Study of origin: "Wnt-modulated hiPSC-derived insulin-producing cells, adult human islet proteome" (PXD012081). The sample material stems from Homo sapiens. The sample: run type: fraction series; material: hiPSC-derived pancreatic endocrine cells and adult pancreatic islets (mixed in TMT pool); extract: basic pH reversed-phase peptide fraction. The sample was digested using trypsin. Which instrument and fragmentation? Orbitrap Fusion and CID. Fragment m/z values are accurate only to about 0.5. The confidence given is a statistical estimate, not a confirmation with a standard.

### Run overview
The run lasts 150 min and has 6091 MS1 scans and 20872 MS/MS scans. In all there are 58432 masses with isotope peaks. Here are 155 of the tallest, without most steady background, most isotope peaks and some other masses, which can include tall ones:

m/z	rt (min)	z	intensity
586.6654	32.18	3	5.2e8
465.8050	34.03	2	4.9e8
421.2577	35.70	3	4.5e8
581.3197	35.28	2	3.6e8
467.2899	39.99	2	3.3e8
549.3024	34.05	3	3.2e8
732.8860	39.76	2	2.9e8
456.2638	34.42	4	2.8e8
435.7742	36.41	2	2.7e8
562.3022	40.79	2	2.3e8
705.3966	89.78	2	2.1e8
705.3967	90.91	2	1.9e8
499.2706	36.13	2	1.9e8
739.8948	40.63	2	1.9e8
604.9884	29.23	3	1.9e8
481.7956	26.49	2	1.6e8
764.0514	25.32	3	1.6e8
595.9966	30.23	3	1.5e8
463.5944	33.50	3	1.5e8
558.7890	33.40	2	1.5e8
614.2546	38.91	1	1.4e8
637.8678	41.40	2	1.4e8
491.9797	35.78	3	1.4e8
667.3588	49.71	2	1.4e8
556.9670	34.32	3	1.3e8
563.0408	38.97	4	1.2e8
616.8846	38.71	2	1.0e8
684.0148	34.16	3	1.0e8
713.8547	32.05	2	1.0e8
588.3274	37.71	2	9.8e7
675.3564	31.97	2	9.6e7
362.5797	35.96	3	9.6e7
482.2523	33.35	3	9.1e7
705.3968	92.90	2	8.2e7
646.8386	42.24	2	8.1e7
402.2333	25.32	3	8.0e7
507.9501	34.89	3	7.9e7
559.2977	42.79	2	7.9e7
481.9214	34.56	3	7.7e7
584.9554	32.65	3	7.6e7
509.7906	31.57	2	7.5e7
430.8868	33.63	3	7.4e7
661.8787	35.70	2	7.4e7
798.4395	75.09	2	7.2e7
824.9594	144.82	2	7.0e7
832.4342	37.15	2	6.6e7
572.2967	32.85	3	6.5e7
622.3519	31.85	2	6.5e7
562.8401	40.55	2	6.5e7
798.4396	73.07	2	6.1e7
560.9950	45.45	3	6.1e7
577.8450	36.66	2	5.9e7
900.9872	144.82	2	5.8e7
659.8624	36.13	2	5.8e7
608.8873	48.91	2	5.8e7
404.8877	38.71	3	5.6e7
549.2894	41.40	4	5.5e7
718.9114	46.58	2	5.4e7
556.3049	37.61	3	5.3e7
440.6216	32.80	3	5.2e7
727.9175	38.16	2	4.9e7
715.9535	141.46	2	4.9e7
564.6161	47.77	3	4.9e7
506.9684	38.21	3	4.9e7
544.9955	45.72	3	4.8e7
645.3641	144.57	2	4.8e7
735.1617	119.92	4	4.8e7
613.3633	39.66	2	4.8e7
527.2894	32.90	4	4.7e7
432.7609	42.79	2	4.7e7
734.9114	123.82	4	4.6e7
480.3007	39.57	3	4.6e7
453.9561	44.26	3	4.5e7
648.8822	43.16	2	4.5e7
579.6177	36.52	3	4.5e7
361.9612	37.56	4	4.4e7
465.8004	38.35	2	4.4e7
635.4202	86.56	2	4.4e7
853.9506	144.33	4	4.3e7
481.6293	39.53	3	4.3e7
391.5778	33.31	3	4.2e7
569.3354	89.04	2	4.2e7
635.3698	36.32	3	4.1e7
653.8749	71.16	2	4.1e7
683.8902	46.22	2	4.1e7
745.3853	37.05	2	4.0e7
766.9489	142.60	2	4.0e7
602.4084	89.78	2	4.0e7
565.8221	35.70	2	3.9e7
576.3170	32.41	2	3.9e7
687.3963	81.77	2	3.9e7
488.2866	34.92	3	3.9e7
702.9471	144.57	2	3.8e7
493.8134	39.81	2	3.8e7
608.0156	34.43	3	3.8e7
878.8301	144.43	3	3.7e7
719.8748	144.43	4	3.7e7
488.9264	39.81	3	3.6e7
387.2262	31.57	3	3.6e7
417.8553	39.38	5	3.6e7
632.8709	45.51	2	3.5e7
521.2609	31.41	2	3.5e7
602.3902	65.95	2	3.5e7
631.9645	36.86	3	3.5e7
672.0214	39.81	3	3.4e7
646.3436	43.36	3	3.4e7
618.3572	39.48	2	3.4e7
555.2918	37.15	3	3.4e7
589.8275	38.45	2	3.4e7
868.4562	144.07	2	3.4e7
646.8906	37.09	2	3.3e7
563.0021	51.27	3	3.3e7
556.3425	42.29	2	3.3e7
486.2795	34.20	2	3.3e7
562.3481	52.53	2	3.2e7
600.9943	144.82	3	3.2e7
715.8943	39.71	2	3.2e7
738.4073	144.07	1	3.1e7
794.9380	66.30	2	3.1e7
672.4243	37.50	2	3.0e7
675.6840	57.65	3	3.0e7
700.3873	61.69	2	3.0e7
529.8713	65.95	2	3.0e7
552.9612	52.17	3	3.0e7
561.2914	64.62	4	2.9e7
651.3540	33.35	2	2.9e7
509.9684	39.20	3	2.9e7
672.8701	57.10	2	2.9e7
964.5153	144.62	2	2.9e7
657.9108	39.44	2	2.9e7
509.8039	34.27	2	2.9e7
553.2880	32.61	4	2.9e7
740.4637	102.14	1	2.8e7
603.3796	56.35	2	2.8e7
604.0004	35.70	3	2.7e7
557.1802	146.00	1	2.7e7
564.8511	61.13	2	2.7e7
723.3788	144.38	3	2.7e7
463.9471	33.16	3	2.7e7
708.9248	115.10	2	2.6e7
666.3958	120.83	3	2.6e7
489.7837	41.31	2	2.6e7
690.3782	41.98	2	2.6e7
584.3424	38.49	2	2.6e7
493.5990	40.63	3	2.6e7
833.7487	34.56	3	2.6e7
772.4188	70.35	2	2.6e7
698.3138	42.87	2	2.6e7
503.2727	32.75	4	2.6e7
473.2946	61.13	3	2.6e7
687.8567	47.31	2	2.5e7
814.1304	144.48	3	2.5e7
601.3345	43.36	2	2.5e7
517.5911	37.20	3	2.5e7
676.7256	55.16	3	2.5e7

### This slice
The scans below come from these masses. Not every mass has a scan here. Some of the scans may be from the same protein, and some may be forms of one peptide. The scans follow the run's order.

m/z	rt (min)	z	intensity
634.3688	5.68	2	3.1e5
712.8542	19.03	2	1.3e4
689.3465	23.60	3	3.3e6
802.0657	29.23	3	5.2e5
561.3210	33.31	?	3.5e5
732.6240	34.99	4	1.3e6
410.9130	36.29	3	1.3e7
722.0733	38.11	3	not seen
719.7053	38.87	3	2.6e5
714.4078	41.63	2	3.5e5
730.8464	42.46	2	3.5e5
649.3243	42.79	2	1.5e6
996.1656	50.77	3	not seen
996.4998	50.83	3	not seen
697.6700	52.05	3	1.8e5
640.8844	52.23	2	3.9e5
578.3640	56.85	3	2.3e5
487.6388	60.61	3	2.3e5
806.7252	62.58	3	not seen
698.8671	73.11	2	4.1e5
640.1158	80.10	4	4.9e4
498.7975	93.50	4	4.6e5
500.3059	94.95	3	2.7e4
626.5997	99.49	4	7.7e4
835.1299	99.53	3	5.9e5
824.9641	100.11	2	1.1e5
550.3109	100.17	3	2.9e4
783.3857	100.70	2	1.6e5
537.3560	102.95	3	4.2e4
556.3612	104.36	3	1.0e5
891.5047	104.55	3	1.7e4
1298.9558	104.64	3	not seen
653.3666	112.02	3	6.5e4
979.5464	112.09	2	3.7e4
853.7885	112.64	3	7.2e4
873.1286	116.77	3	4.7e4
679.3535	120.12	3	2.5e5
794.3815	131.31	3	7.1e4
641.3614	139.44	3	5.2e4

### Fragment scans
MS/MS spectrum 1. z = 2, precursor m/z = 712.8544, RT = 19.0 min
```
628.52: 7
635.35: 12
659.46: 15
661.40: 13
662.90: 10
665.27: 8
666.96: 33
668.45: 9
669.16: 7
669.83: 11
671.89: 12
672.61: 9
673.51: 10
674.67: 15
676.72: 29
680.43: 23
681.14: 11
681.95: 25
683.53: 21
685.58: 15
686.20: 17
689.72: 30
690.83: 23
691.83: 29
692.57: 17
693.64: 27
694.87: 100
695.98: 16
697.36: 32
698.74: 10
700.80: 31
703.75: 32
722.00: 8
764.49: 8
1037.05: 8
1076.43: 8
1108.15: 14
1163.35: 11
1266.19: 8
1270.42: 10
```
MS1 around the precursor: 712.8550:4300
Peptide: [TMT6plex]-SAAAMESAQSSR [90%]
Fragment ions: 635.35: y6+, 661.40: b5+, 703.75: precursor-H2O++, 764.49: y7+, 1076.43: b9+

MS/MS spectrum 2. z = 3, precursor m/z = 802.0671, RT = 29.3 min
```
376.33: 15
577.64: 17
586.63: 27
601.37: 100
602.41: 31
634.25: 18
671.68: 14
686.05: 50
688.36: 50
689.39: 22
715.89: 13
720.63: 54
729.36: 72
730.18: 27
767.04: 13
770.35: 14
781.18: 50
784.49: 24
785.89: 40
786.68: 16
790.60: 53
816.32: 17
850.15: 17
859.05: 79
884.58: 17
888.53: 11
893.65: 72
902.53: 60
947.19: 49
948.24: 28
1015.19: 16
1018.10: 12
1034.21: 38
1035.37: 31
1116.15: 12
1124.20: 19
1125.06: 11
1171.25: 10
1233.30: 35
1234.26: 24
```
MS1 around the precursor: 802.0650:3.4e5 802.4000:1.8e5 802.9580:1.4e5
Peptide: [TMT6plex]-TESSPSEASQHSMQSPQK[TMT6plex] [99%]
Fragment ions: 601.37: y3+, 602.41: y3+ isotope, 634.25: b4+, 686.05: b11++, 688.36: y4+, 689.39: y4+ isotope, 729.36: y11++ or b12++, 816.32: y5+, 850.15: b14-NH3++ or b14-H2O++, 859.05: b14++, 902.53: b15++, 947.19: y6+ or b7+, 1015.19: b17++, 1018.10: b8+, 1034.21: y7+, 1035.37: y7+ isotope, 1171.25: y8+, 1233.30: b10+, 1234.26: b10+ isotope

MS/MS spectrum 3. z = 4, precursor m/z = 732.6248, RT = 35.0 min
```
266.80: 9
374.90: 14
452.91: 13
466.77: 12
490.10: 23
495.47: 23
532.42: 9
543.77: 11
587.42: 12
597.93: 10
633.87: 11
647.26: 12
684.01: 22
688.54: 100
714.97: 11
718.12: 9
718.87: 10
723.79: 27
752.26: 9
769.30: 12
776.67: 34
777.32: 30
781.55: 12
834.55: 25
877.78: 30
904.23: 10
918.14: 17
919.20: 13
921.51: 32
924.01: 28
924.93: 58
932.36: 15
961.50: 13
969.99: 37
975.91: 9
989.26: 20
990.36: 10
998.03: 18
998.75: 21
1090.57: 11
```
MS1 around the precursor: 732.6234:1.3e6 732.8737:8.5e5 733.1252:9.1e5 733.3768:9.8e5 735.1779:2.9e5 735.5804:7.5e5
Peptide: [TMT6plex]-RTGGPAYGPSSDVSTASETESEK[TMT6plex]R [99%]
Fragment ions: 266.80: y2++, 374.90: y4++, 466.77: b7++, 495.47: b8++, 532.42: y2+, 543.77: b9++, 587.42: b10++, 597.93: y8++, 647.26: y16+++, 684.01: y10++, 688.54: b12++, 752.26: b6-NH3+, 769.30: b6+, 777.32: y12++, 781.55: b14++, 834.55: y13++, 877.78: y14++, 921.51: y15++, 932.36: b7+, 969.99: y16++, 975.91: b18++, 989.26: b8+ or y17-H2O++, 998.75: y17++, 1090.57: b20++

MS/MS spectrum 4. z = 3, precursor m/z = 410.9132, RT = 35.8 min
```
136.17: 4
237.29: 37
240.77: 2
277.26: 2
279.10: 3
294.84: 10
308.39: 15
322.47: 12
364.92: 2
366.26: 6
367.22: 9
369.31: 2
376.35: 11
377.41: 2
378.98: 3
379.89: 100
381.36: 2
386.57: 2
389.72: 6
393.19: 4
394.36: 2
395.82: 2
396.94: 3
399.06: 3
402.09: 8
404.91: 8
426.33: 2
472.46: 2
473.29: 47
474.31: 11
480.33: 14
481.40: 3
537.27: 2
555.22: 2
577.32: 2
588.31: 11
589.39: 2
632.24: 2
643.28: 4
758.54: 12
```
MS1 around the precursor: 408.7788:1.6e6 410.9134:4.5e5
Peptide: no peptide assigned

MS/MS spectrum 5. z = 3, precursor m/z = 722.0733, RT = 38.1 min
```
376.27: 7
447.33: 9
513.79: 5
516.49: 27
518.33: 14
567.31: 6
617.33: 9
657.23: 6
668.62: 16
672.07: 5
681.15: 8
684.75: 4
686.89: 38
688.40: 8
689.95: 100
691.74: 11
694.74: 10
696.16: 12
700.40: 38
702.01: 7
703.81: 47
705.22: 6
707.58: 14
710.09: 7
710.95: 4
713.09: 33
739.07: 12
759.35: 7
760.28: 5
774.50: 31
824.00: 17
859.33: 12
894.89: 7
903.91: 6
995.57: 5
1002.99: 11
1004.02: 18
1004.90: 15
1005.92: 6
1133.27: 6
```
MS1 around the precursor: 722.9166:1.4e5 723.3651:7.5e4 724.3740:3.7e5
Peptide: [TMT6plex]-EAEK[TMT6plex]DTSGEAAVAAK[TMT6plex] [99%]
Fragment ions: 376.27: y1+, 447.33: y2+, 516.49: b5++, 518.33: y3+, 617.33: y4+, 688.40: y5+, 694.74: b9-H2O++ or b9-NH3++, 703.81: b9++, 739.07: b10++, 759.35: y6+, 774.50: b11++, 824.00: b12++

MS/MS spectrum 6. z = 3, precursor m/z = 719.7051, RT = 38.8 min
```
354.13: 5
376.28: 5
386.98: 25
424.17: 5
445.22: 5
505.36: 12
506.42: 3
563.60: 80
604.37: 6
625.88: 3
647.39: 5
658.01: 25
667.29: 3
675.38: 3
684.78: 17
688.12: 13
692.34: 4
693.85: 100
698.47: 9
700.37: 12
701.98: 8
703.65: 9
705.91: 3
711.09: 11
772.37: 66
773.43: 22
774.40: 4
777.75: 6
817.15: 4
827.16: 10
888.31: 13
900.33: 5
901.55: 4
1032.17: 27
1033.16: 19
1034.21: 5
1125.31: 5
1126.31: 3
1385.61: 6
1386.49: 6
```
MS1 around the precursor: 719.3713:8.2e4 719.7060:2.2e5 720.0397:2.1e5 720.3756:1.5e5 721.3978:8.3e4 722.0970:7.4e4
Peptide: [TMT6plex]-QSPDC[Carbamidomethyl]SQPQGAPAVEK[TMT6plex] [99%]
Fragment ions: 376.28: y1+, 386.98: y5++, 445.22: b2+, 505.36: y2+, 506.42: y2+ isotope, 563.60: y9++, 604.37: y3+, 658.01: b10++, 675.38: y4+, 684.78: b11-H2O++ or b11-NH3++, 772.37: y5+, 773.43: y5+ isotope, 817.15: b5+, 827.16: b14++, 1032.17: b7+, 1033.16: b7+ isotope, 1385.61: b11+, 1386.49: b11+ isotope

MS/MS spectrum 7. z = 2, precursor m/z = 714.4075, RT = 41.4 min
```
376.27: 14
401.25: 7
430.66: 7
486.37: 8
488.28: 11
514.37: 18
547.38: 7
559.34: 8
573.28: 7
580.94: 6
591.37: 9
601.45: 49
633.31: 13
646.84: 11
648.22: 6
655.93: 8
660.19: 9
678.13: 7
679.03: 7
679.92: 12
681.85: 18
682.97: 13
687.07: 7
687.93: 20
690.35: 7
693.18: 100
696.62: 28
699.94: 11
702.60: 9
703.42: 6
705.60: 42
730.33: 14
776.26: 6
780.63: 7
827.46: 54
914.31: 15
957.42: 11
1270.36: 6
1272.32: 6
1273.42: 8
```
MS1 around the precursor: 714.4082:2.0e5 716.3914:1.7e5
Peptide: [TMT6plex]-NGLSPPPC[Carbamidomethyl]K[TMT6plex] [99%]
Fragment ions: 376.27: y1+, 401.25: b2+, 486.37: a3+, 514.37: b3+, 573.28: a4+, 601.45: b4+, 633.31: y3+, 705.60: precursor-H2O++, 730.33: y4+, 827.46: y5+, 914.31: y6+

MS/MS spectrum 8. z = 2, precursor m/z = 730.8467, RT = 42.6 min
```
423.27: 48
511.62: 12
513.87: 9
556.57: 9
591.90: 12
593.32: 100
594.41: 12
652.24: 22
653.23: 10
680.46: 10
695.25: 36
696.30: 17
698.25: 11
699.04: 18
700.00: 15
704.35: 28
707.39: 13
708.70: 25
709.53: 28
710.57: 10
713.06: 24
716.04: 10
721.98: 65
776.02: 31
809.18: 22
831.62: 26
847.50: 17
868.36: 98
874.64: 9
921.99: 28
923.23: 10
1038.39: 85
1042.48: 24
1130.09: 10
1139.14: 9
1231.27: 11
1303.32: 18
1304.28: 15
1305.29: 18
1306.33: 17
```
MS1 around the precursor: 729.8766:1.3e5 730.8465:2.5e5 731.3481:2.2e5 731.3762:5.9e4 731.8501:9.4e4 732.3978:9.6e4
Peptide: [TMT6plex]-TFDSENDTFR [99%]
Fragment ions: 423.27: y3+, 593.32: b3+, 594.41: b3+ isotope, 652.24: y5+, 653.23: y5+ isotope, 721.98: precursor-H2O++, 868.36: y7+, 1038.39: b7+

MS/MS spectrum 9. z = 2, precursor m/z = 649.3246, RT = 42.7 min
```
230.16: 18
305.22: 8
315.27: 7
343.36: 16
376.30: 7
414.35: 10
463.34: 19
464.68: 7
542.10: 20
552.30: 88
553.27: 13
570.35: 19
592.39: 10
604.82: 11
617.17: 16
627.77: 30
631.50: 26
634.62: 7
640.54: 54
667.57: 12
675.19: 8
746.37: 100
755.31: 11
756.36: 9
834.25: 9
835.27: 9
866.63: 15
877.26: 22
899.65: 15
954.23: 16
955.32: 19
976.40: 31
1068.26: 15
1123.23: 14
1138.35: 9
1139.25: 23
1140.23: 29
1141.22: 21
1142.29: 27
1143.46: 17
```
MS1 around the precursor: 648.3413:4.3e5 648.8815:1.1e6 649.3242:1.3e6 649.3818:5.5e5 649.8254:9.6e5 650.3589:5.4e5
Peptide: [TMT6plex]-GTNEDMVFR [99%]
Fragment ions: 305.22: y2-NH3+, 552.30: y4+, 553.27: y4+ isotope, 631.50: b4+, 640.54: precursor-H2O++, 746.37: b5+, 877.26: b6+, 976.40: b7+

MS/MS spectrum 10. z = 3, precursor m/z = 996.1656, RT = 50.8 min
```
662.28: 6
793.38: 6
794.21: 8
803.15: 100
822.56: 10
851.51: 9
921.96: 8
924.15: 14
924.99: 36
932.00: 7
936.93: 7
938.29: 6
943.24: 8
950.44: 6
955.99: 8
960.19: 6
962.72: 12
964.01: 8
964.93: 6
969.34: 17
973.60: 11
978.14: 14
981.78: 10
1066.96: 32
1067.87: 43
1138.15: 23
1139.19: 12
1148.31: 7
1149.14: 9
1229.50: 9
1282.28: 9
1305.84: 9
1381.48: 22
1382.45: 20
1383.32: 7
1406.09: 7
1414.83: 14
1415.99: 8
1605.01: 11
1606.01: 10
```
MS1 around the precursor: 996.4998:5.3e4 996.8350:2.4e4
Peptide: [TMT6plex]-SESEMETDSGVPQNTGMK[TMT6plex]NEK[TMT6plex] isolated at M+1 [90%]
Fragment ions: 662.28: b4+, 793.38: b5+, 803.15: y10++, 921.96: b6+, 924.99: y13++, 981.78: y14++, 1138.15: b8+, 1139.19: b8+ isotope, 1282.28: b10+, 1305.84: b20++, 1381.48: b11+, 1382.45: b11+ isotope

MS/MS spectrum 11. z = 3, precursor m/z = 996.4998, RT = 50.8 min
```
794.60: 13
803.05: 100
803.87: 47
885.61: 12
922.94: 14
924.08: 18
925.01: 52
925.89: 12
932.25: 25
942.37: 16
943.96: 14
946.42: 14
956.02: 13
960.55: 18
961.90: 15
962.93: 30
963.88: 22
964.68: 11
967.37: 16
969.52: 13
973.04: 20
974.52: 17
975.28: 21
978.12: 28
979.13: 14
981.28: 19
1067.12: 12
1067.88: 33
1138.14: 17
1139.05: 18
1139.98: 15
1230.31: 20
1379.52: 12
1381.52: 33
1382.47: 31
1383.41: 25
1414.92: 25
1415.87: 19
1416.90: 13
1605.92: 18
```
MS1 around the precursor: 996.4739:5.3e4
Peptide: [TMT6plex]-SESEMETDSGVPQNTGMK[TMT6plex]NEK[TMT6plex] isolated at M+2 [40%]; anything else [60%]
Fragment ions: 803.05: y10++, 1381.52: b11+, 1382.47: b11+ isotope

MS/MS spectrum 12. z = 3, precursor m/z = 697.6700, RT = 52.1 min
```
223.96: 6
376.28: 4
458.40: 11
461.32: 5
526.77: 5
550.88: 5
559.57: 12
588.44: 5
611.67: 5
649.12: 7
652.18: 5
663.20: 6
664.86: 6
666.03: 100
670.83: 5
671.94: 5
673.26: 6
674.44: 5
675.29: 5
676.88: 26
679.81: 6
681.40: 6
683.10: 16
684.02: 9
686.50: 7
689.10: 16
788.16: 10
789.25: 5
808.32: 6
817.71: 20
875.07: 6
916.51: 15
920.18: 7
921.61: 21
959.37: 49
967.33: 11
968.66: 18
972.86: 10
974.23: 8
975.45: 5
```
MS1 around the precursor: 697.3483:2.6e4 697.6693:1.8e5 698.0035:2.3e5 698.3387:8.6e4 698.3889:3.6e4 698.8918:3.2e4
Peptide: [TMT6plex]-LDNESWPSTAEADRDR [90%]
Fragment ions: 559.57: y10++, 652.18: y11++, 666.03: b10++, 683.10: b4-H2O+, 684.02: b4-H2O+ isotope, 788.16: b5+, 789.25: b5+ isotope, 808.32: y14-H2O++, 817.71: y14++, 959.37: b15++, 974.23: b6+

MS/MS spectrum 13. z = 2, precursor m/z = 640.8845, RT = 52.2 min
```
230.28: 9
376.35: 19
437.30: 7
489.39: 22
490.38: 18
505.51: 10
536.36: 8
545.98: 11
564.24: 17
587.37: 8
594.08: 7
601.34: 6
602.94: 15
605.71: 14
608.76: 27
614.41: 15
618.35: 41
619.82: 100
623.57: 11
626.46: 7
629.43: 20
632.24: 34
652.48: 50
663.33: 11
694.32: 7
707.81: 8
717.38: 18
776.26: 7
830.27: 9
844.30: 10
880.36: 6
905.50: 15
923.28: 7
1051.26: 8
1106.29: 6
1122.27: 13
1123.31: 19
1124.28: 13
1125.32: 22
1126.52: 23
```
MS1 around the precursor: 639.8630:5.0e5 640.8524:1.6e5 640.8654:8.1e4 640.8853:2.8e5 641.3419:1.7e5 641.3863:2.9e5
Peptide: [TMT6plex]-GNYVLEK[TMT6plex] [99%]
Fragment ions: 376.35: y1+, 536.36: a3+, 564.24: b3+, 601.34: y3-NH3+, 618.35: y3+, 632.24: precursor-H2O++, 663.33: b4+, 717.38: y4+, 880.36: y5+, 905.50: b6+

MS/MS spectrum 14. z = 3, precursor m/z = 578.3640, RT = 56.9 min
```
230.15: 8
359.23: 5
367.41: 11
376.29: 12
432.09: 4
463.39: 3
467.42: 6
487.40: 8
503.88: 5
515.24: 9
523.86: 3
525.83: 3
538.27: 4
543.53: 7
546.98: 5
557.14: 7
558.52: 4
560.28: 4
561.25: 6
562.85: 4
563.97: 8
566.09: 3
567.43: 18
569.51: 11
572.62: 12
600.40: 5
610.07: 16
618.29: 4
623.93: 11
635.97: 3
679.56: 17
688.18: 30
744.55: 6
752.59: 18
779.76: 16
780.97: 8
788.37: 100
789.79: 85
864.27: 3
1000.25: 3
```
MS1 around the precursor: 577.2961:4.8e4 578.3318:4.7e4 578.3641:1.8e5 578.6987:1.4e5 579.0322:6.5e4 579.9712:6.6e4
Peptide: [TMT6plex]-EQISLAEK[TMT6plex]K[TMT6plex] [99%]
Fragment ions: 367.41: y2++, 376.29: y1+, 467.42: y4++, 487.40: b2+, 515.24: y5-H2O++ or y5-NH3++, 523.86: y5++, 567.43: y6++, 572.62: precursor-H2O+++, 600.40: b3+, 623.93: y7++, 679.56: b8++, 688.18: y8++

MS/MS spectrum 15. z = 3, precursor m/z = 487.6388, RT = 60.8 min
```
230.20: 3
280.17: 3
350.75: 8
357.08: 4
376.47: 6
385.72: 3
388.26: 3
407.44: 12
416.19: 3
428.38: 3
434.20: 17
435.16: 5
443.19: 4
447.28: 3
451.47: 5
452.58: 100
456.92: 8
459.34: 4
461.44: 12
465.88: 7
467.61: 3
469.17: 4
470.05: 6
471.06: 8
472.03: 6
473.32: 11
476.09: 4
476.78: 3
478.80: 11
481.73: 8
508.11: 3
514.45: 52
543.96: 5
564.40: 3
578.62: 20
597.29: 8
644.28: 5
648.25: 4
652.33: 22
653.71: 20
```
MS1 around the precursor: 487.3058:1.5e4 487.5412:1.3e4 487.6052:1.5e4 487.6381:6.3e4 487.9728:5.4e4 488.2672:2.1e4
Peptide: [TMT6plex]-K[TMT6plex]LLVDQMR [99%]
Fragment ions: 407.44: b3++, 434.20: y3+, 435.16: y3+ isotope, 481.73: precursor-H2O+++, 514.45: b5++, 578.62: b6++, 648.25: y5+

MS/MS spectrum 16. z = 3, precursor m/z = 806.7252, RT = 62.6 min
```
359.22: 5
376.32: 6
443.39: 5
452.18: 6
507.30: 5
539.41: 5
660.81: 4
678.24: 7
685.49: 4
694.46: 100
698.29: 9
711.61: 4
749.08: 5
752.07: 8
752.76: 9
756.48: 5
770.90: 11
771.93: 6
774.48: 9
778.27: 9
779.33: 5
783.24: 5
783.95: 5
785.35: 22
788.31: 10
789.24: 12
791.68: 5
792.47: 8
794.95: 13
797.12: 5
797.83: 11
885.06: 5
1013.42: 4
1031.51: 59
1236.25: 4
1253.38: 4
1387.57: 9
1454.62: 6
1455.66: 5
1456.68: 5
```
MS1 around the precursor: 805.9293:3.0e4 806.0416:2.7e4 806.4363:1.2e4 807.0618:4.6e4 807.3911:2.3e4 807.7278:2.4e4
Peptide: [TMT6plex]-VSEEQTQPPSPAGAGMSTAMGR [60%]; anything else [40%]
Fragment ions: 685.49: y15-H2O++, 694.46: y15++, 774.48: a5+, 785.35: b5-NH3+, 792.47: y8-H2O+, 1013.42: b7-H2O+, 1031.51: b7+, 1387.57: y15+

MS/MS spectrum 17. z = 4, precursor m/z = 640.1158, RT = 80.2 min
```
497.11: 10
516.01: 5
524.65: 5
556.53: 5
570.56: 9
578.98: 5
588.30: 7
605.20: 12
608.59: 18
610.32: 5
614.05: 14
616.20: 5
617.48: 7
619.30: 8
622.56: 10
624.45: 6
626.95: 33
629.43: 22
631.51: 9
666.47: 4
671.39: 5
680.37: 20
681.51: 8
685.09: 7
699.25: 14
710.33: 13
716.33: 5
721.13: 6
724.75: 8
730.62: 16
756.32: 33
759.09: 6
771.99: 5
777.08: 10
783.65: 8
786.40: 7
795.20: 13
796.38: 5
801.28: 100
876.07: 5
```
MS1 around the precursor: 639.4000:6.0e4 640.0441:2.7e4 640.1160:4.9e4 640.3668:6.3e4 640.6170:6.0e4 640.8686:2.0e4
Peptide: [TMT6plex]-GK[TMT6plex]YGQFSGLNPGGRPITPPR [90%]
Fragment ions: 497.11: b5++, 570.56: b6++, 614.05: b7++, 626.95: b14+++, 666.47: y13++, 680.37: y6+, 681.51: y6+ isotope, 699.25: b9++, 710.33: y14++, 730.62: b17+++, 756.32: b10++, 783.65: y15++, 876.07: y17++

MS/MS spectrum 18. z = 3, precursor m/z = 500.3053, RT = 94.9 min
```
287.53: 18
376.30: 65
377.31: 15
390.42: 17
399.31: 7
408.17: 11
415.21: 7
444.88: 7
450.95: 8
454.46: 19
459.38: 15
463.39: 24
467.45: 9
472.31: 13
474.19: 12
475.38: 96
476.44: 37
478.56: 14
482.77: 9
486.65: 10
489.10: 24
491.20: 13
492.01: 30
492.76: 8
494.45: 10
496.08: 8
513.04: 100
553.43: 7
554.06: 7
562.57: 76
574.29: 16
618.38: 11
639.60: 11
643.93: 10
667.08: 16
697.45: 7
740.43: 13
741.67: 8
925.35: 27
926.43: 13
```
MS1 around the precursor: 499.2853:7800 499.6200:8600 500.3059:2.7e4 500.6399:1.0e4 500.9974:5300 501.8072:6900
Peptide: [TMT6plex]-VFYTGQVVK[TMT6plex] [99%]
Fragment ions: 376.30: y1+, 377.31: y1+ isotope, 390.42: b5-H2O++, 399.31: b5++, 454.46: b6-H2O++, 463.39: b6++, 475.38: y2+, 476.44: y2+ isotope, 494.45: precursor-H2O+++, 513.04: b7++, 553.43: b8-H2O++, 562.57: b8++, 574.29: y3+, 740.43: b4+, 925.35: b6+, 926.43: b6+ isotope

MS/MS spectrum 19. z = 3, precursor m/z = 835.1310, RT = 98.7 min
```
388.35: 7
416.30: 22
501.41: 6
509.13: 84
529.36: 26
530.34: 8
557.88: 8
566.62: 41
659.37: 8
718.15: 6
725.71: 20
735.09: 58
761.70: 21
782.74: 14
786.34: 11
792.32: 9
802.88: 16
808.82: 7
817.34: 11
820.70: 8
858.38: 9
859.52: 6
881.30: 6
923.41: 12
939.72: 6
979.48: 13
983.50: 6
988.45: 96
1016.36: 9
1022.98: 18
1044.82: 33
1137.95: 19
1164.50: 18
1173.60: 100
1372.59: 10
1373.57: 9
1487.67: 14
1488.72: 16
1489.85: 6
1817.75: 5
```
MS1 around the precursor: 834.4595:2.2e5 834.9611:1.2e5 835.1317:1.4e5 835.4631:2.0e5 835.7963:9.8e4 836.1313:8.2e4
Peptide: [TMT6plex]-WLPVQESSTDDK[TMT6plex]K[TMT6plex]PGE [99%]
Fragment ions: 388.35: a1+, 416.30: b1+, 501.41: a2+, 509.13: y5++, 529.36: b2+, 530.34: b2+ isotope, 566.62: y6++, 659.37: y4+, 718.15: y9++, 725.71: b4+, 735.09: b13+++, 761.70: y10++, 786.34: b15+++, 817.34: y11-H2O++ or y11-NH3++, 923.41: b12++, 939.72: y13++, 979.48: y14-NH3++ or y14-H2O++, 988.45: y14++, 1044.82: y15++, 1372.59: b10+, 1373.57: b10+ isotope, 1487.67: b11+

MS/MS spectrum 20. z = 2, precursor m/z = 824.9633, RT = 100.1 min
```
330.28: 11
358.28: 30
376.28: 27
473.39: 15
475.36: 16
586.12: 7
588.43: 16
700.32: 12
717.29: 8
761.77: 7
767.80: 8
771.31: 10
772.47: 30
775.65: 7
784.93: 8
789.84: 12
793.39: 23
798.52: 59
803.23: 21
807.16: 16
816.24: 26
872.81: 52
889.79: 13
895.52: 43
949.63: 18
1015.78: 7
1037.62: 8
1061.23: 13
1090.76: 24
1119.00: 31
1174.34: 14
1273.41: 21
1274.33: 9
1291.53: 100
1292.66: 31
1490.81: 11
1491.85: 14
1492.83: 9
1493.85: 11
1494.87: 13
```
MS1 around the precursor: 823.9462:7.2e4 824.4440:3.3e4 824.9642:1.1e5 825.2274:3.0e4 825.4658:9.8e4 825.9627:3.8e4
Peptide: [TMT6plex]-QPNMMTEIVK[TMT6plex] [99%]
Fragment ions: 330.28: a1+, 358.28: b1+, 376.28: y1+, 475.36: y2+, 588.43: y3+, 700.32: b4+, 717.29: y4+, 816.24: precursor-H2O++, 949.63: y6+, 1061.23: b7+, 1174.34: b8+, 1273.41: b9+, 1274.33: b9+ isotope, 1291.53: y9+, 1292.66: y9+ isotope

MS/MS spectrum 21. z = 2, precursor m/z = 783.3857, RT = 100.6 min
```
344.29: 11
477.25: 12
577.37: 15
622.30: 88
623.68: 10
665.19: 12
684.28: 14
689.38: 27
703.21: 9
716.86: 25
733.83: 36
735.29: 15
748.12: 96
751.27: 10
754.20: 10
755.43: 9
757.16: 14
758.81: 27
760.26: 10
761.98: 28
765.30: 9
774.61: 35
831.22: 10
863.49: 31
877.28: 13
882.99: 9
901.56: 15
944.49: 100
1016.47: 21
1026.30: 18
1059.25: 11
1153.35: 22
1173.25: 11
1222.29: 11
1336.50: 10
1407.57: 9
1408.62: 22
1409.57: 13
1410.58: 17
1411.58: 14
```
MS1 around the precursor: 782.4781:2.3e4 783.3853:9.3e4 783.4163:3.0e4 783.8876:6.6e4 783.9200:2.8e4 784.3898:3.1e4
Peptide: [TMT6plex]-NYDIQYFSMR [99%]
Fragment ions: 344.29: b1+, 622.30: b3+, 703.21: y5+, 735.29: b4+, 774.61: precursor-H2O++, 863.49: b5+, 944.49: y7+

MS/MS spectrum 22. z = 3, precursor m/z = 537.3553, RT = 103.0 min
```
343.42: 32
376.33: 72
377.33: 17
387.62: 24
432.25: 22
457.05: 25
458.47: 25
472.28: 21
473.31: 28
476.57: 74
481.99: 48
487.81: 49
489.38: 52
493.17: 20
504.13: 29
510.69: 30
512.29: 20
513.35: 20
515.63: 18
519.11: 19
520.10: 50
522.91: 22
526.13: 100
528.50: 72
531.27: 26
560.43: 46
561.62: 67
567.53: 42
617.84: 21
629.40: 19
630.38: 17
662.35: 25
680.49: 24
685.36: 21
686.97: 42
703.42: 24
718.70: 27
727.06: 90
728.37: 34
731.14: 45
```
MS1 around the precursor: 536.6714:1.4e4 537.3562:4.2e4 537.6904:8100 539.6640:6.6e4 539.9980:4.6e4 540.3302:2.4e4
Peptide: [TMT6plex]-VRLPGGAAVALK[TMT6plex] [90%]
Fragment ions: 376.33: y1+, 377.33: y1+ isotope, 458.47: y8++, 476.57: b8++, 489.38: y2+, 526.13: b9++, 560.43: y3+, 561.62: b10++, 617.84: b11++

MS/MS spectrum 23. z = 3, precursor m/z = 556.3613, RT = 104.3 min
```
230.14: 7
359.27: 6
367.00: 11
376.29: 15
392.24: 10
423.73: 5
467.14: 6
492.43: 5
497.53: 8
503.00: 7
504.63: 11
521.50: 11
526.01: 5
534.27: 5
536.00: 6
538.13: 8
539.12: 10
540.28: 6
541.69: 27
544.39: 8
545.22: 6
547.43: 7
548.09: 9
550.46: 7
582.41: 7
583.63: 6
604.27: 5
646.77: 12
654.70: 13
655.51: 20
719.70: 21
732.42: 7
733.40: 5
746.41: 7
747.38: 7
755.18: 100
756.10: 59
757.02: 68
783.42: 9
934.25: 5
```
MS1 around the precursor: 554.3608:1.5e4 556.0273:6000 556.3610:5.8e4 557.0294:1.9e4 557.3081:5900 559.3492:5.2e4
Peptide: [TMT6plex]-ETLTFLK[TMT6plex]K[TMT6plex] [99%]
Fragment ions: 376.29: y1+, 497.53: y4++, 539.12: y5-H2O++, 548.09: y5++, 550.46: precursor-H2O+++, 646.77: b7++ or y7-NH3++, 654.70: y7++

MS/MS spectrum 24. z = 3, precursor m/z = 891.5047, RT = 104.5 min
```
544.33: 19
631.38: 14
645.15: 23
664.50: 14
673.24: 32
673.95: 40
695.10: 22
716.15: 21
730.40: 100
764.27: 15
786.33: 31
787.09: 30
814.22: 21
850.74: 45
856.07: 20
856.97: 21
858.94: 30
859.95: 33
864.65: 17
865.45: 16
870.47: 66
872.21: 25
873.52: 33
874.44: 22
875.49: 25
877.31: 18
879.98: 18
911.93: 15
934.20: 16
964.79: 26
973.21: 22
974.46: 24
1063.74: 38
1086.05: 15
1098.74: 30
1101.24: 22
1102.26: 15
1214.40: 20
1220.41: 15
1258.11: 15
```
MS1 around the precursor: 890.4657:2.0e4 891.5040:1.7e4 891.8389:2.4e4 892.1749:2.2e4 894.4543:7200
Peptide: [TMT6plex]-LK[TMT6plex]EQETTGILQTQLQEAQR [99%]
Fragment ions: 664.50: y11++, 673.24: b8++, 730.40: b9++, 786.33: b10++, 850.74: b11++, 872.21: y7+, 964.79: b13++, 973.21: y8+, 1101.24: y9+, 1102.26: y9+ isotope, 1214.40: y10+

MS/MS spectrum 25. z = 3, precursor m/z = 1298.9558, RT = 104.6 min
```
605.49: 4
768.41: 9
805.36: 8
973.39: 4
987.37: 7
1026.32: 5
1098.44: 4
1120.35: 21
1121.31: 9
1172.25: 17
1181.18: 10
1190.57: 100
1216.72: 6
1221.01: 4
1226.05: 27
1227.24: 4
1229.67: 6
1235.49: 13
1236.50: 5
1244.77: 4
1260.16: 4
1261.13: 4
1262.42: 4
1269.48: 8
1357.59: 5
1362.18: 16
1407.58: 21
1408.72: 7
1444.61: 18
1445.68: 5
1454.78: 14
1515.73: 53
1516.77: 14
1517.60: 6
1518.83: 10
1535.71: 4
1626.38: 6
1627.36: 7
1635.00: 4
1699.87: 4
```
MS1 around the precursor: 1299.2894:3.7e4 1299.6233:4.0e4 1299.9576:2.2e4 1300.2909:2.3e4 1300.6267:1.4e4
Peptide: [TMT6plex]-EEGVSQQGQGAGSAPSGSGSSWVQGDDPSMSLTQK[TMT6plex] [99%]
Fragment ions: 768.41: y12++, 805.36: y5+, 987.37: b7+, 1098.44: y19++, 1120.35: y8+, 1121.31: y8+ isotope, 1190.57: y21++, 1226.05: y22++, 1229.67: b10+, 1235.49: y9+, 1236.50: y9+ isotope, 1269.48: y23++, 1357.59: b12+, 1362.18: y26++, 1407.58: y11+, 1408.72: y11+ isotope, 1444.61: b13+, 1454.78: y28++, 1515.73: b14+, 1516.77: b14+ isotope, 1518.83: y29++, 1535.71: y12+, 1626.38: y31++, 1699.87: b16+

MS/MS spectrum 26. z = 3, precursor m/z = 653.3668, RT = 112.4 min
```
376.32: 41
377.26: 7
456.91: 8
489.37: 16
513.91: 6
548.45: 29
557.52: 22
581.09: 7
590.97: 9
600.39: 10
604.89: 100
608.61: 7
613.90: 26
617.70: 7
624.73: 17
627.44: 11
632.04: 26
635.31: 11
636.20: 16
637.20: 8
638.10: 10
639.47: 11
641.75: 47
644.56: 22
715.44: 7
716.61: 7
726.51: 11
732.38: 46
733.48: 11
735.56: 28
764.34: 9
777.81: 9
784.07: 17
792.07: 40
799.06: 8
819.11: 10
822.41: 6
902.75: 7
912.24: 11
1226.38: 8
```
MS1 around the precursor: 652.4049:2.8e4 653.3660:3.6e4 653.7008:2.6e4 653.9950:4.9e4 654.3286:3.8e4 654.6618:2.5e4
Peptide: [TMT6plex]-VEDPEINSIQDIK[TMT6plex] [98%]
Fragment ions: 376.32: y1+, 377.26: y1+ isotope, 456.91: b6++, 489.37: y2+, 513.91: b7++, 548.45: b8-H2O++, 557.52: b8++, 604.89: b9-H2O++, 613.90: b9++, 715.44: y4-NH3+, 726.51: b11-H2O++, 732.38: y4+, 733.48: y4+ isotope, 735.56: b11++, 792.07: b12++, 912.24: b6+

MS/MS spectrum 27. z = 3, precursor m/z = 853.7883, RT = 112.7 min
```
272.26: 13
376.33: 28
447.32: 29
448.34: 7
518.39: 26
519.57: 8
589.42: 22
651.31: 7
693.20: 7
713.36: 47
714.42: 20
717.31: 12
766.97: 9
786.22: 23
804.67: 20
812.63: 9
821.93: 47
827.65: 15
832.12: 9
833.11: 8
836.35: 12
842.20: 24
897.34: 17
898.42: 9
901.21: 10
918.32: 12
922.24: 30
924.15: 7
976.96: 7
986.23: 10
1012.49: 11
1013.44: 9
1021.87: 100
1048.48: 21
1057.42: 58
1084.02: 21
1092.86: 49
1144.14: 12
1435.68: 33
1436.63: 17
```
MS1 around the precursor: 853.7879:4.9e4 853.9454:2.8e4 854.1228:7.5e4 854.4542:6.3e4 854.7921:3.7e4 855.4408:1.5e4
Peptide: [TMT6plex]-VSSPLPSPSAMTDAANSQAAAK[TMT6plex] [90%]
Fragment ions: 376.33: y1+, 447.32: y2+, 448.34: y2+ isotope, 518.39: y3+, 519.57: y3+ isotope, 589.42: y4+, 693.20: b12++, 713.36: b5+, 714.42: b5+ isotope, 717.31: y5+, 786.22: b14++, 804.67: y6+, 812.63: b15-H2O++, 832.12: y15++, 897.34: b7+, 898.42: b7+ isotope, 918.32: y7+, 922.24: b17++, 924.15: y17++, 976.96: b18-H2O++, 986.23: b18++, 1012.49: b19-H2O++, 1021.87: b19++, 1057.42: b20++, 1092.86: b21++

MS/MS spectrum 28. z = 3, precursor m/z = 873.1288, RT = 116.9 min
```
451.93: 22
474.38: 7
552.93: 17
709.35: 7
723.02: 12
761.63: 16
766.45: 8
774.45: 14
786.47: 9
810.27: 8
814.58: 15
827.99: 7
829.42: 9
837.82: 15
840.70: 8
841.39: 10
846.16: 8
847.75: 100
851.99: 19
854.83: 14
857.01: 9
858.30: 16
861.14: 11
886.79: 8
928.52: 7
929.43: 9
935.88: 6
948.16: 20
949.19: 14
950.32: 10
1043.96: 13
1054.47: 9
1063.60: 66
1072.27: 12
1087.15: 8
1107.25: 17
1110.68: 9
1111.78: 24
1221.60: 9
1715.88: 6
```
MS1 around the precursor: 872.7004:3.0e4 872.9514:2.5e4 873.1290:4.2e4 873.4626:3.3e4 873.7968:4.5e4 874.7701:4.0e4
Peptide: [TMT6plex]-EAK[TMT6plex]N[Deamidated]SDVLQSPLDSAARDEL [70%]; anything else [30%]
Fragment ions: 451.93: b4++, 552.93: b6++, 723.02: b9++, 761.63: y7+, 766.45: b10++, 786.47: b18+++, 858.30: y16++ or y8-H2O+, 929.43: b13++, 1043.96: b16++, 1715.88: y16+

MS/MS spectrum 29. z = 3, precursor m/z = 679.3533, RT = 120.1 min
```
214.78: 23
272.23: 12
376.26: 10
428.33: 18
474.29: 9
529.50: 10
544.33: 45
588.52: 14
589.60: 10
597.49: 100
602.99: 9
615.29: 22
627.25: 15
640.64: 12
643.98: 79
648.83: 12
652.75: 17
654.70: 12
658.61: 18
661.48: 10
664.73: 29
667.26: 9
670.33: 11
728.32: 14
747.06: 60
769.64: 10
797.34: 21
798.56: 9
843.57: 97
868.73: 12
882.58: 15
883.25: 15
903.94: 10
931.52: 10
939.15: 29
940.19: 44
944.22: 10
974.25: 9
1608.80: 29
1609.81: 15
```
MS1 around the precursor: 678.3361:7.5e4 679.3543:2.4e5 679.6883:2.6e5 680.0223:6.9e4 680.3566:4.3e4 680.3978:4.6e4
Peptide: [TMT6plex]-AQDALDMTFGLTDRPR [99%]
Fragment ions: 214.78: y3++, 272.23: y2+, 428.33: y3+, 529.50: b8-H2O++, 544.33: b3+, 588.52: y10-H2O++, 597.49: y10++, 602.99: b9-H2O++, 615.29: b4+, 640.64: b10++, 654.70: y11++, 728.32: b5+, 747.06: y13++, 843.57: b6+, 868.73: y15++, 883.25: b14++, 931.52: b15++, 1608.80: b13+, 1609.81: b13+ isotope

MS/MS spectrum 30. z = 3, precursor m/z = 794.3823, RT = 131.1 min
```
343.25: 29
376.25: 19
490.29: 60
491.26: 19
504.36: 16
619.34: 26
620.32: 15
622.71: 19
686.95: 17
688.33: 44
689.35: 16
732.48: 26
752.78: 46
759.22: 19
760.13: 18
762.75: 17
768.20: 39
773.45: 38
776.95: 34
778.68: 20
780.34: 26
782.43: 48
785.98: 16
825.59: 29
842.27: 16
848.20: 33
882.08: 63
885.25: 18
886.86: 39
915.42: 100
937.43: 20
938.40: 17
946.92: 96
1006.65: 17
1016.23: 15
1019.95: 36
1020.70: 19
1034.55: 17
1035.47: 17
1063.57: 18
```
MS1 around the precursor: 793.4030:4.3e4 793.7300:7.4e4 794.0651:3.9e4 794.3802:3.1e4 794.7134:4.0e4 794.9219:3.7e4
Peptide: [TMT6plex]-VEETPC[Carbamidomethyl]AGSTDC[Carbamidomethyl]ILEFPAR [90%]
Fragment ions: 343.25: y3+, 490.29: y4+, 491.26: y4+ isotope, 619.34: y5+, 688.33: b4+, 689.35: b4+ isotope, 732.48: y6+, 825.59: b13++, 882.08: b14++, 937.43: b15-H2O++, 946.92: b15++, 1019.95: b16++

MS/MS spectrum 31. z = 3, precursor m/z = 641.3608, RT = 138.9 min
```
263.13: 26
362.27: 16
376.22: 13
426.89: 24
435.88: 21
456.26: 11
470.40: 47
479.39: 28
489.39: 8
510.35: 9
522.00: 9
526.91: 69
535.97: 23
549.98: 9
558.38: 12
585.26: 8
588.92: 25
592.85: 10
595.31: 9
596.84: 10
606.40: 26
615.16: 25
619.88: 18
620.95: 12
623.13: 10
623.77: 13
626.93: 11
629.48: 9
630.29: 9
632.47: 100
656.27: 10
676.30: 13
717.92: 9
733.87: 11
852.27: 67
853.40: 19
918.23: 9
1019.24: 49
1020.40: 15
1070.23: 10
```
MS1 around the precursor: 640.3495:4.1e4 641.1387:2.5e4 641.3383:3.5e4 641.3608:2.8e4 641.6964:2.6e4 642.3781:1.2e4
Peptide: [TMT6plex]-LDHQFSLPVAEPALR [99%]
Fragment ions: 362.27: b4++, 426.89: y8++, 435.88: b5++, 456.26: y4+, 470.40: b6-H2O++, 479.39: b6++, 526.91: y10++, 535.97: b7++, 585.26: y5+, 595.31: b3+, 656.27: y6+, 733.87: b11++, 852.27: y8+, 853.40: y8+ isotope

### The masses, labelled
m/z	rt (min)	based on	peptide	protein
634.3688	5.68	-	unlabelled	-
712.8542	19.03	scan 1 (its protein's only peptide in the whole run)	[TMT6plex]-SAAAMESAQSSR	RFX5 (rests on one peptide)
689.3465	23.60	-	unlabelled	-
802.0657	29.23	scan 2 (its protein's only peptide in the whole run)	[TMT6plex]-TESSPSEASQHSMQSPQK[TMT6plex]	SCML2 (rests on one peptide)
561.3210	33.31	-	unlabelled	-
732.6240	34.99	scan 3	[TMT6plex]-RTGGPAYGPSSDVSTASETESEK[TMT6plex]R	FXR2
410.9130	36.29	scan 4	unlabelled	-
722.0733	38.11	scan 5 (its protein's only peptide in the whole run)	[TMT6plex]-EAEK[TMT6plex]DTSGEAAVAAK[TMT6plex]	APC2 (rests on one peptide)
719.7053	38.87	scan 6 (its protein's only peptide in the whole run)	[TMT6plex]-QSPDC[Carbamidomethyl]SQPQGAPAVEK[TMT6plex]	ZNF445 (rests on one peptide)
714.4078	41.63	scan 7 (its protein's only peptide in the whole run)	[TMT6plex]-NGLSPPPC[Carbamidomethyl]K[TMT6plex]	ESRP1 (rests on one peptide)
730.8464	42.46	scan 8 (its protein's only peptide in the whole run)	[TMT6plex]-TFDSENDTFR	KDELR3 (rests on one peptide)
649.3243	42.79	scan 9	[TMT6plex]-GTNEDMVFR	EDIL3
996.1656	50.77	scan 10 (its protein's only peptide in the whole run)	[TMT6plex]-SESEMETDSGVPQNTGMK[TMT6plex]NEK[TMT6plex] isolated at M+1	LARP7 (rests on one peptide)
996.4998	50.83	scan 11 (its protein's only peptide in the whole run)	[TMT6plex]-SESEMETDSGVPQNTGMK[TMT6plex]NEK[TMT6plex] isolated at M+2 (only a guess)	LARP7, if the peptide is right (rests on one peptide)
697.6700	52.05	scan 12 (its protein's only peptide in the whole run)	[TMT6plex]-LDNESWPSTAEADRDR	WWC3 (rests on one peptide)
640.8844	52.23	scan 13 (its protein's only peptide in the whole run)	[TMT6plex]-GNYVLEK[TMT6plex]	BHMT (rests on one peptide)
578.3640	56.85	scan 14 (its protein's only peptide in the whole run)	[TMT6plex]-EQISLAEK[TMT6plex]K[TMT6plex]	CLIP2 (rests on one peptide)
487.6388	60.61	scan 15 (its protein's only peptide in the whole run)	[TMT6plex]-K[TMT6plex]LLVDQMR	INTS8 (rests on one peptide)
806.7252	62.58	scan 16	[TMT6plex]-VSEEQTQPPSPAGAGMSTAMGR (uncertain)	IFI16, if the peptide is right
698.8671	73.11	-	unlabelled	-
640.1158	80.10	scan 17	[TMT6plex]-GK[TMT6plex]YGQFSGLNPGGRPITPPR	PPP1CA
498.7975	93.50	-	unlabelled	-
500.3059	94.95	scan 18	[TMT6plex]-VFYTGQVVK[TMT6plex]	PDCD11
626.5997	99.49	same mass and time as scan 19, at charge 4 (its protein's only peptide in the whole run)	[TMT6plex]-WLPVQESSTDDK[TMT6plex]K[TMT6plex]PGE	SPCS1 (rests on one peptide)
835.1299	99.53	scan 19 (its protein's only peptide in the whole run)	[TMT6plex]-WLPVQESSTDDK[TMT6plex]K[TMT6plex]PGE	SPCS1 (rests on one peptide)
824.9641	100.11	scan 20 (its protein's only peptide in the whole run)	[TMT6plex]-QPNMMTEIVK[TMT6plex]	DIAPH2 (rests on one peptide)
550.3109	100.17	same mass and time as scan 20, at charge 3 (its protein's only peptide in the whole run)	[TMT6plex]-QPNMMTEIVK[TMT6plex]	DIAPH2 (rests on one peptide)
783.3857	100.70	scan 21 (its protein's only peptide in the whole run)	[TMT6plex]-NYDIQYFSMR	ARG2 (rests on one peptide)
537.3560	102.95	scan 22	[TMT6plex]-VRLPGGAAVALK[TMT6plex]	PKDCC
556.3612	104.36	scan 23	[TMT6plex]-ETLTFLK[TMT6plex]K[TMT6plex]	AHCTF1
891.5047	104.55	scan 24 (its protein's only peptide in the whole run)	[TMT6plex]-LK[TMT6plex]EQETTGILQTQLQEAQR	CEP250 (rests on one peptide)
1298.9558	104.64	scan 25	[TMT6plex]-EEGVSQQGQGAGSAPSGSGSSWVQGDDPSMSLTQK[TMT6plex]	TNKS1BP1
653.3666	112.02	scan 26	[TMT6plex]-VEDPEINSIQDIK[TMT6plex]	PDCD11
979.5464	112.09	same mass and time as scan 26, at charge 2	[TMT6plex]-VEDPEINSIQDIK[TMT6plex]	PDCD11
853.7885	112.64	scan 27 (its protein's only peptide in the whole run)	[TMT6plex]-VSSPLPSPSAMTDAANSQAAAK[TMT6plex]	GATAD2B (rests on one peptide)
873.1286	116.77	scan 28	[TMT6plex]-EAK[TMT6plex]N[Deamidated]SDVLQSPLDSAARDEL (uncertain)	COLGALT1, if the peptide is right
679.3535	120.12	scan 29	[TMT6plex]-AQDALDMTFGLTDRPR	PDIA2
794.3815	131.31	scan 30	[TMT6plex]-VEETPC[Carbamidomethyl]AGSTDC[Carbamidomethyl]ILEFPAR	PKDCC
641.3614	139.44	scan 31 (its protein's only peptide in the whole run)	[TMT6plex]-LDHQFSLPVAEPALR	HDAC4 (rests on one peptide)

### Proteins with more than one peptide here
- Scans 18 and 26: 2 peptides of Protein RRP5 homolog (PDCD11, Q14690). These scans cover residues 585-593 and 1310-1322 of its 1871 residues.
- Scans 22 and 30: 2 peptides of Extracellular tyrosine-protein kinase PKDCC (PKDCC, Q504Y2). These scans cover residues 155-166 and 301-319 of its 493 residues.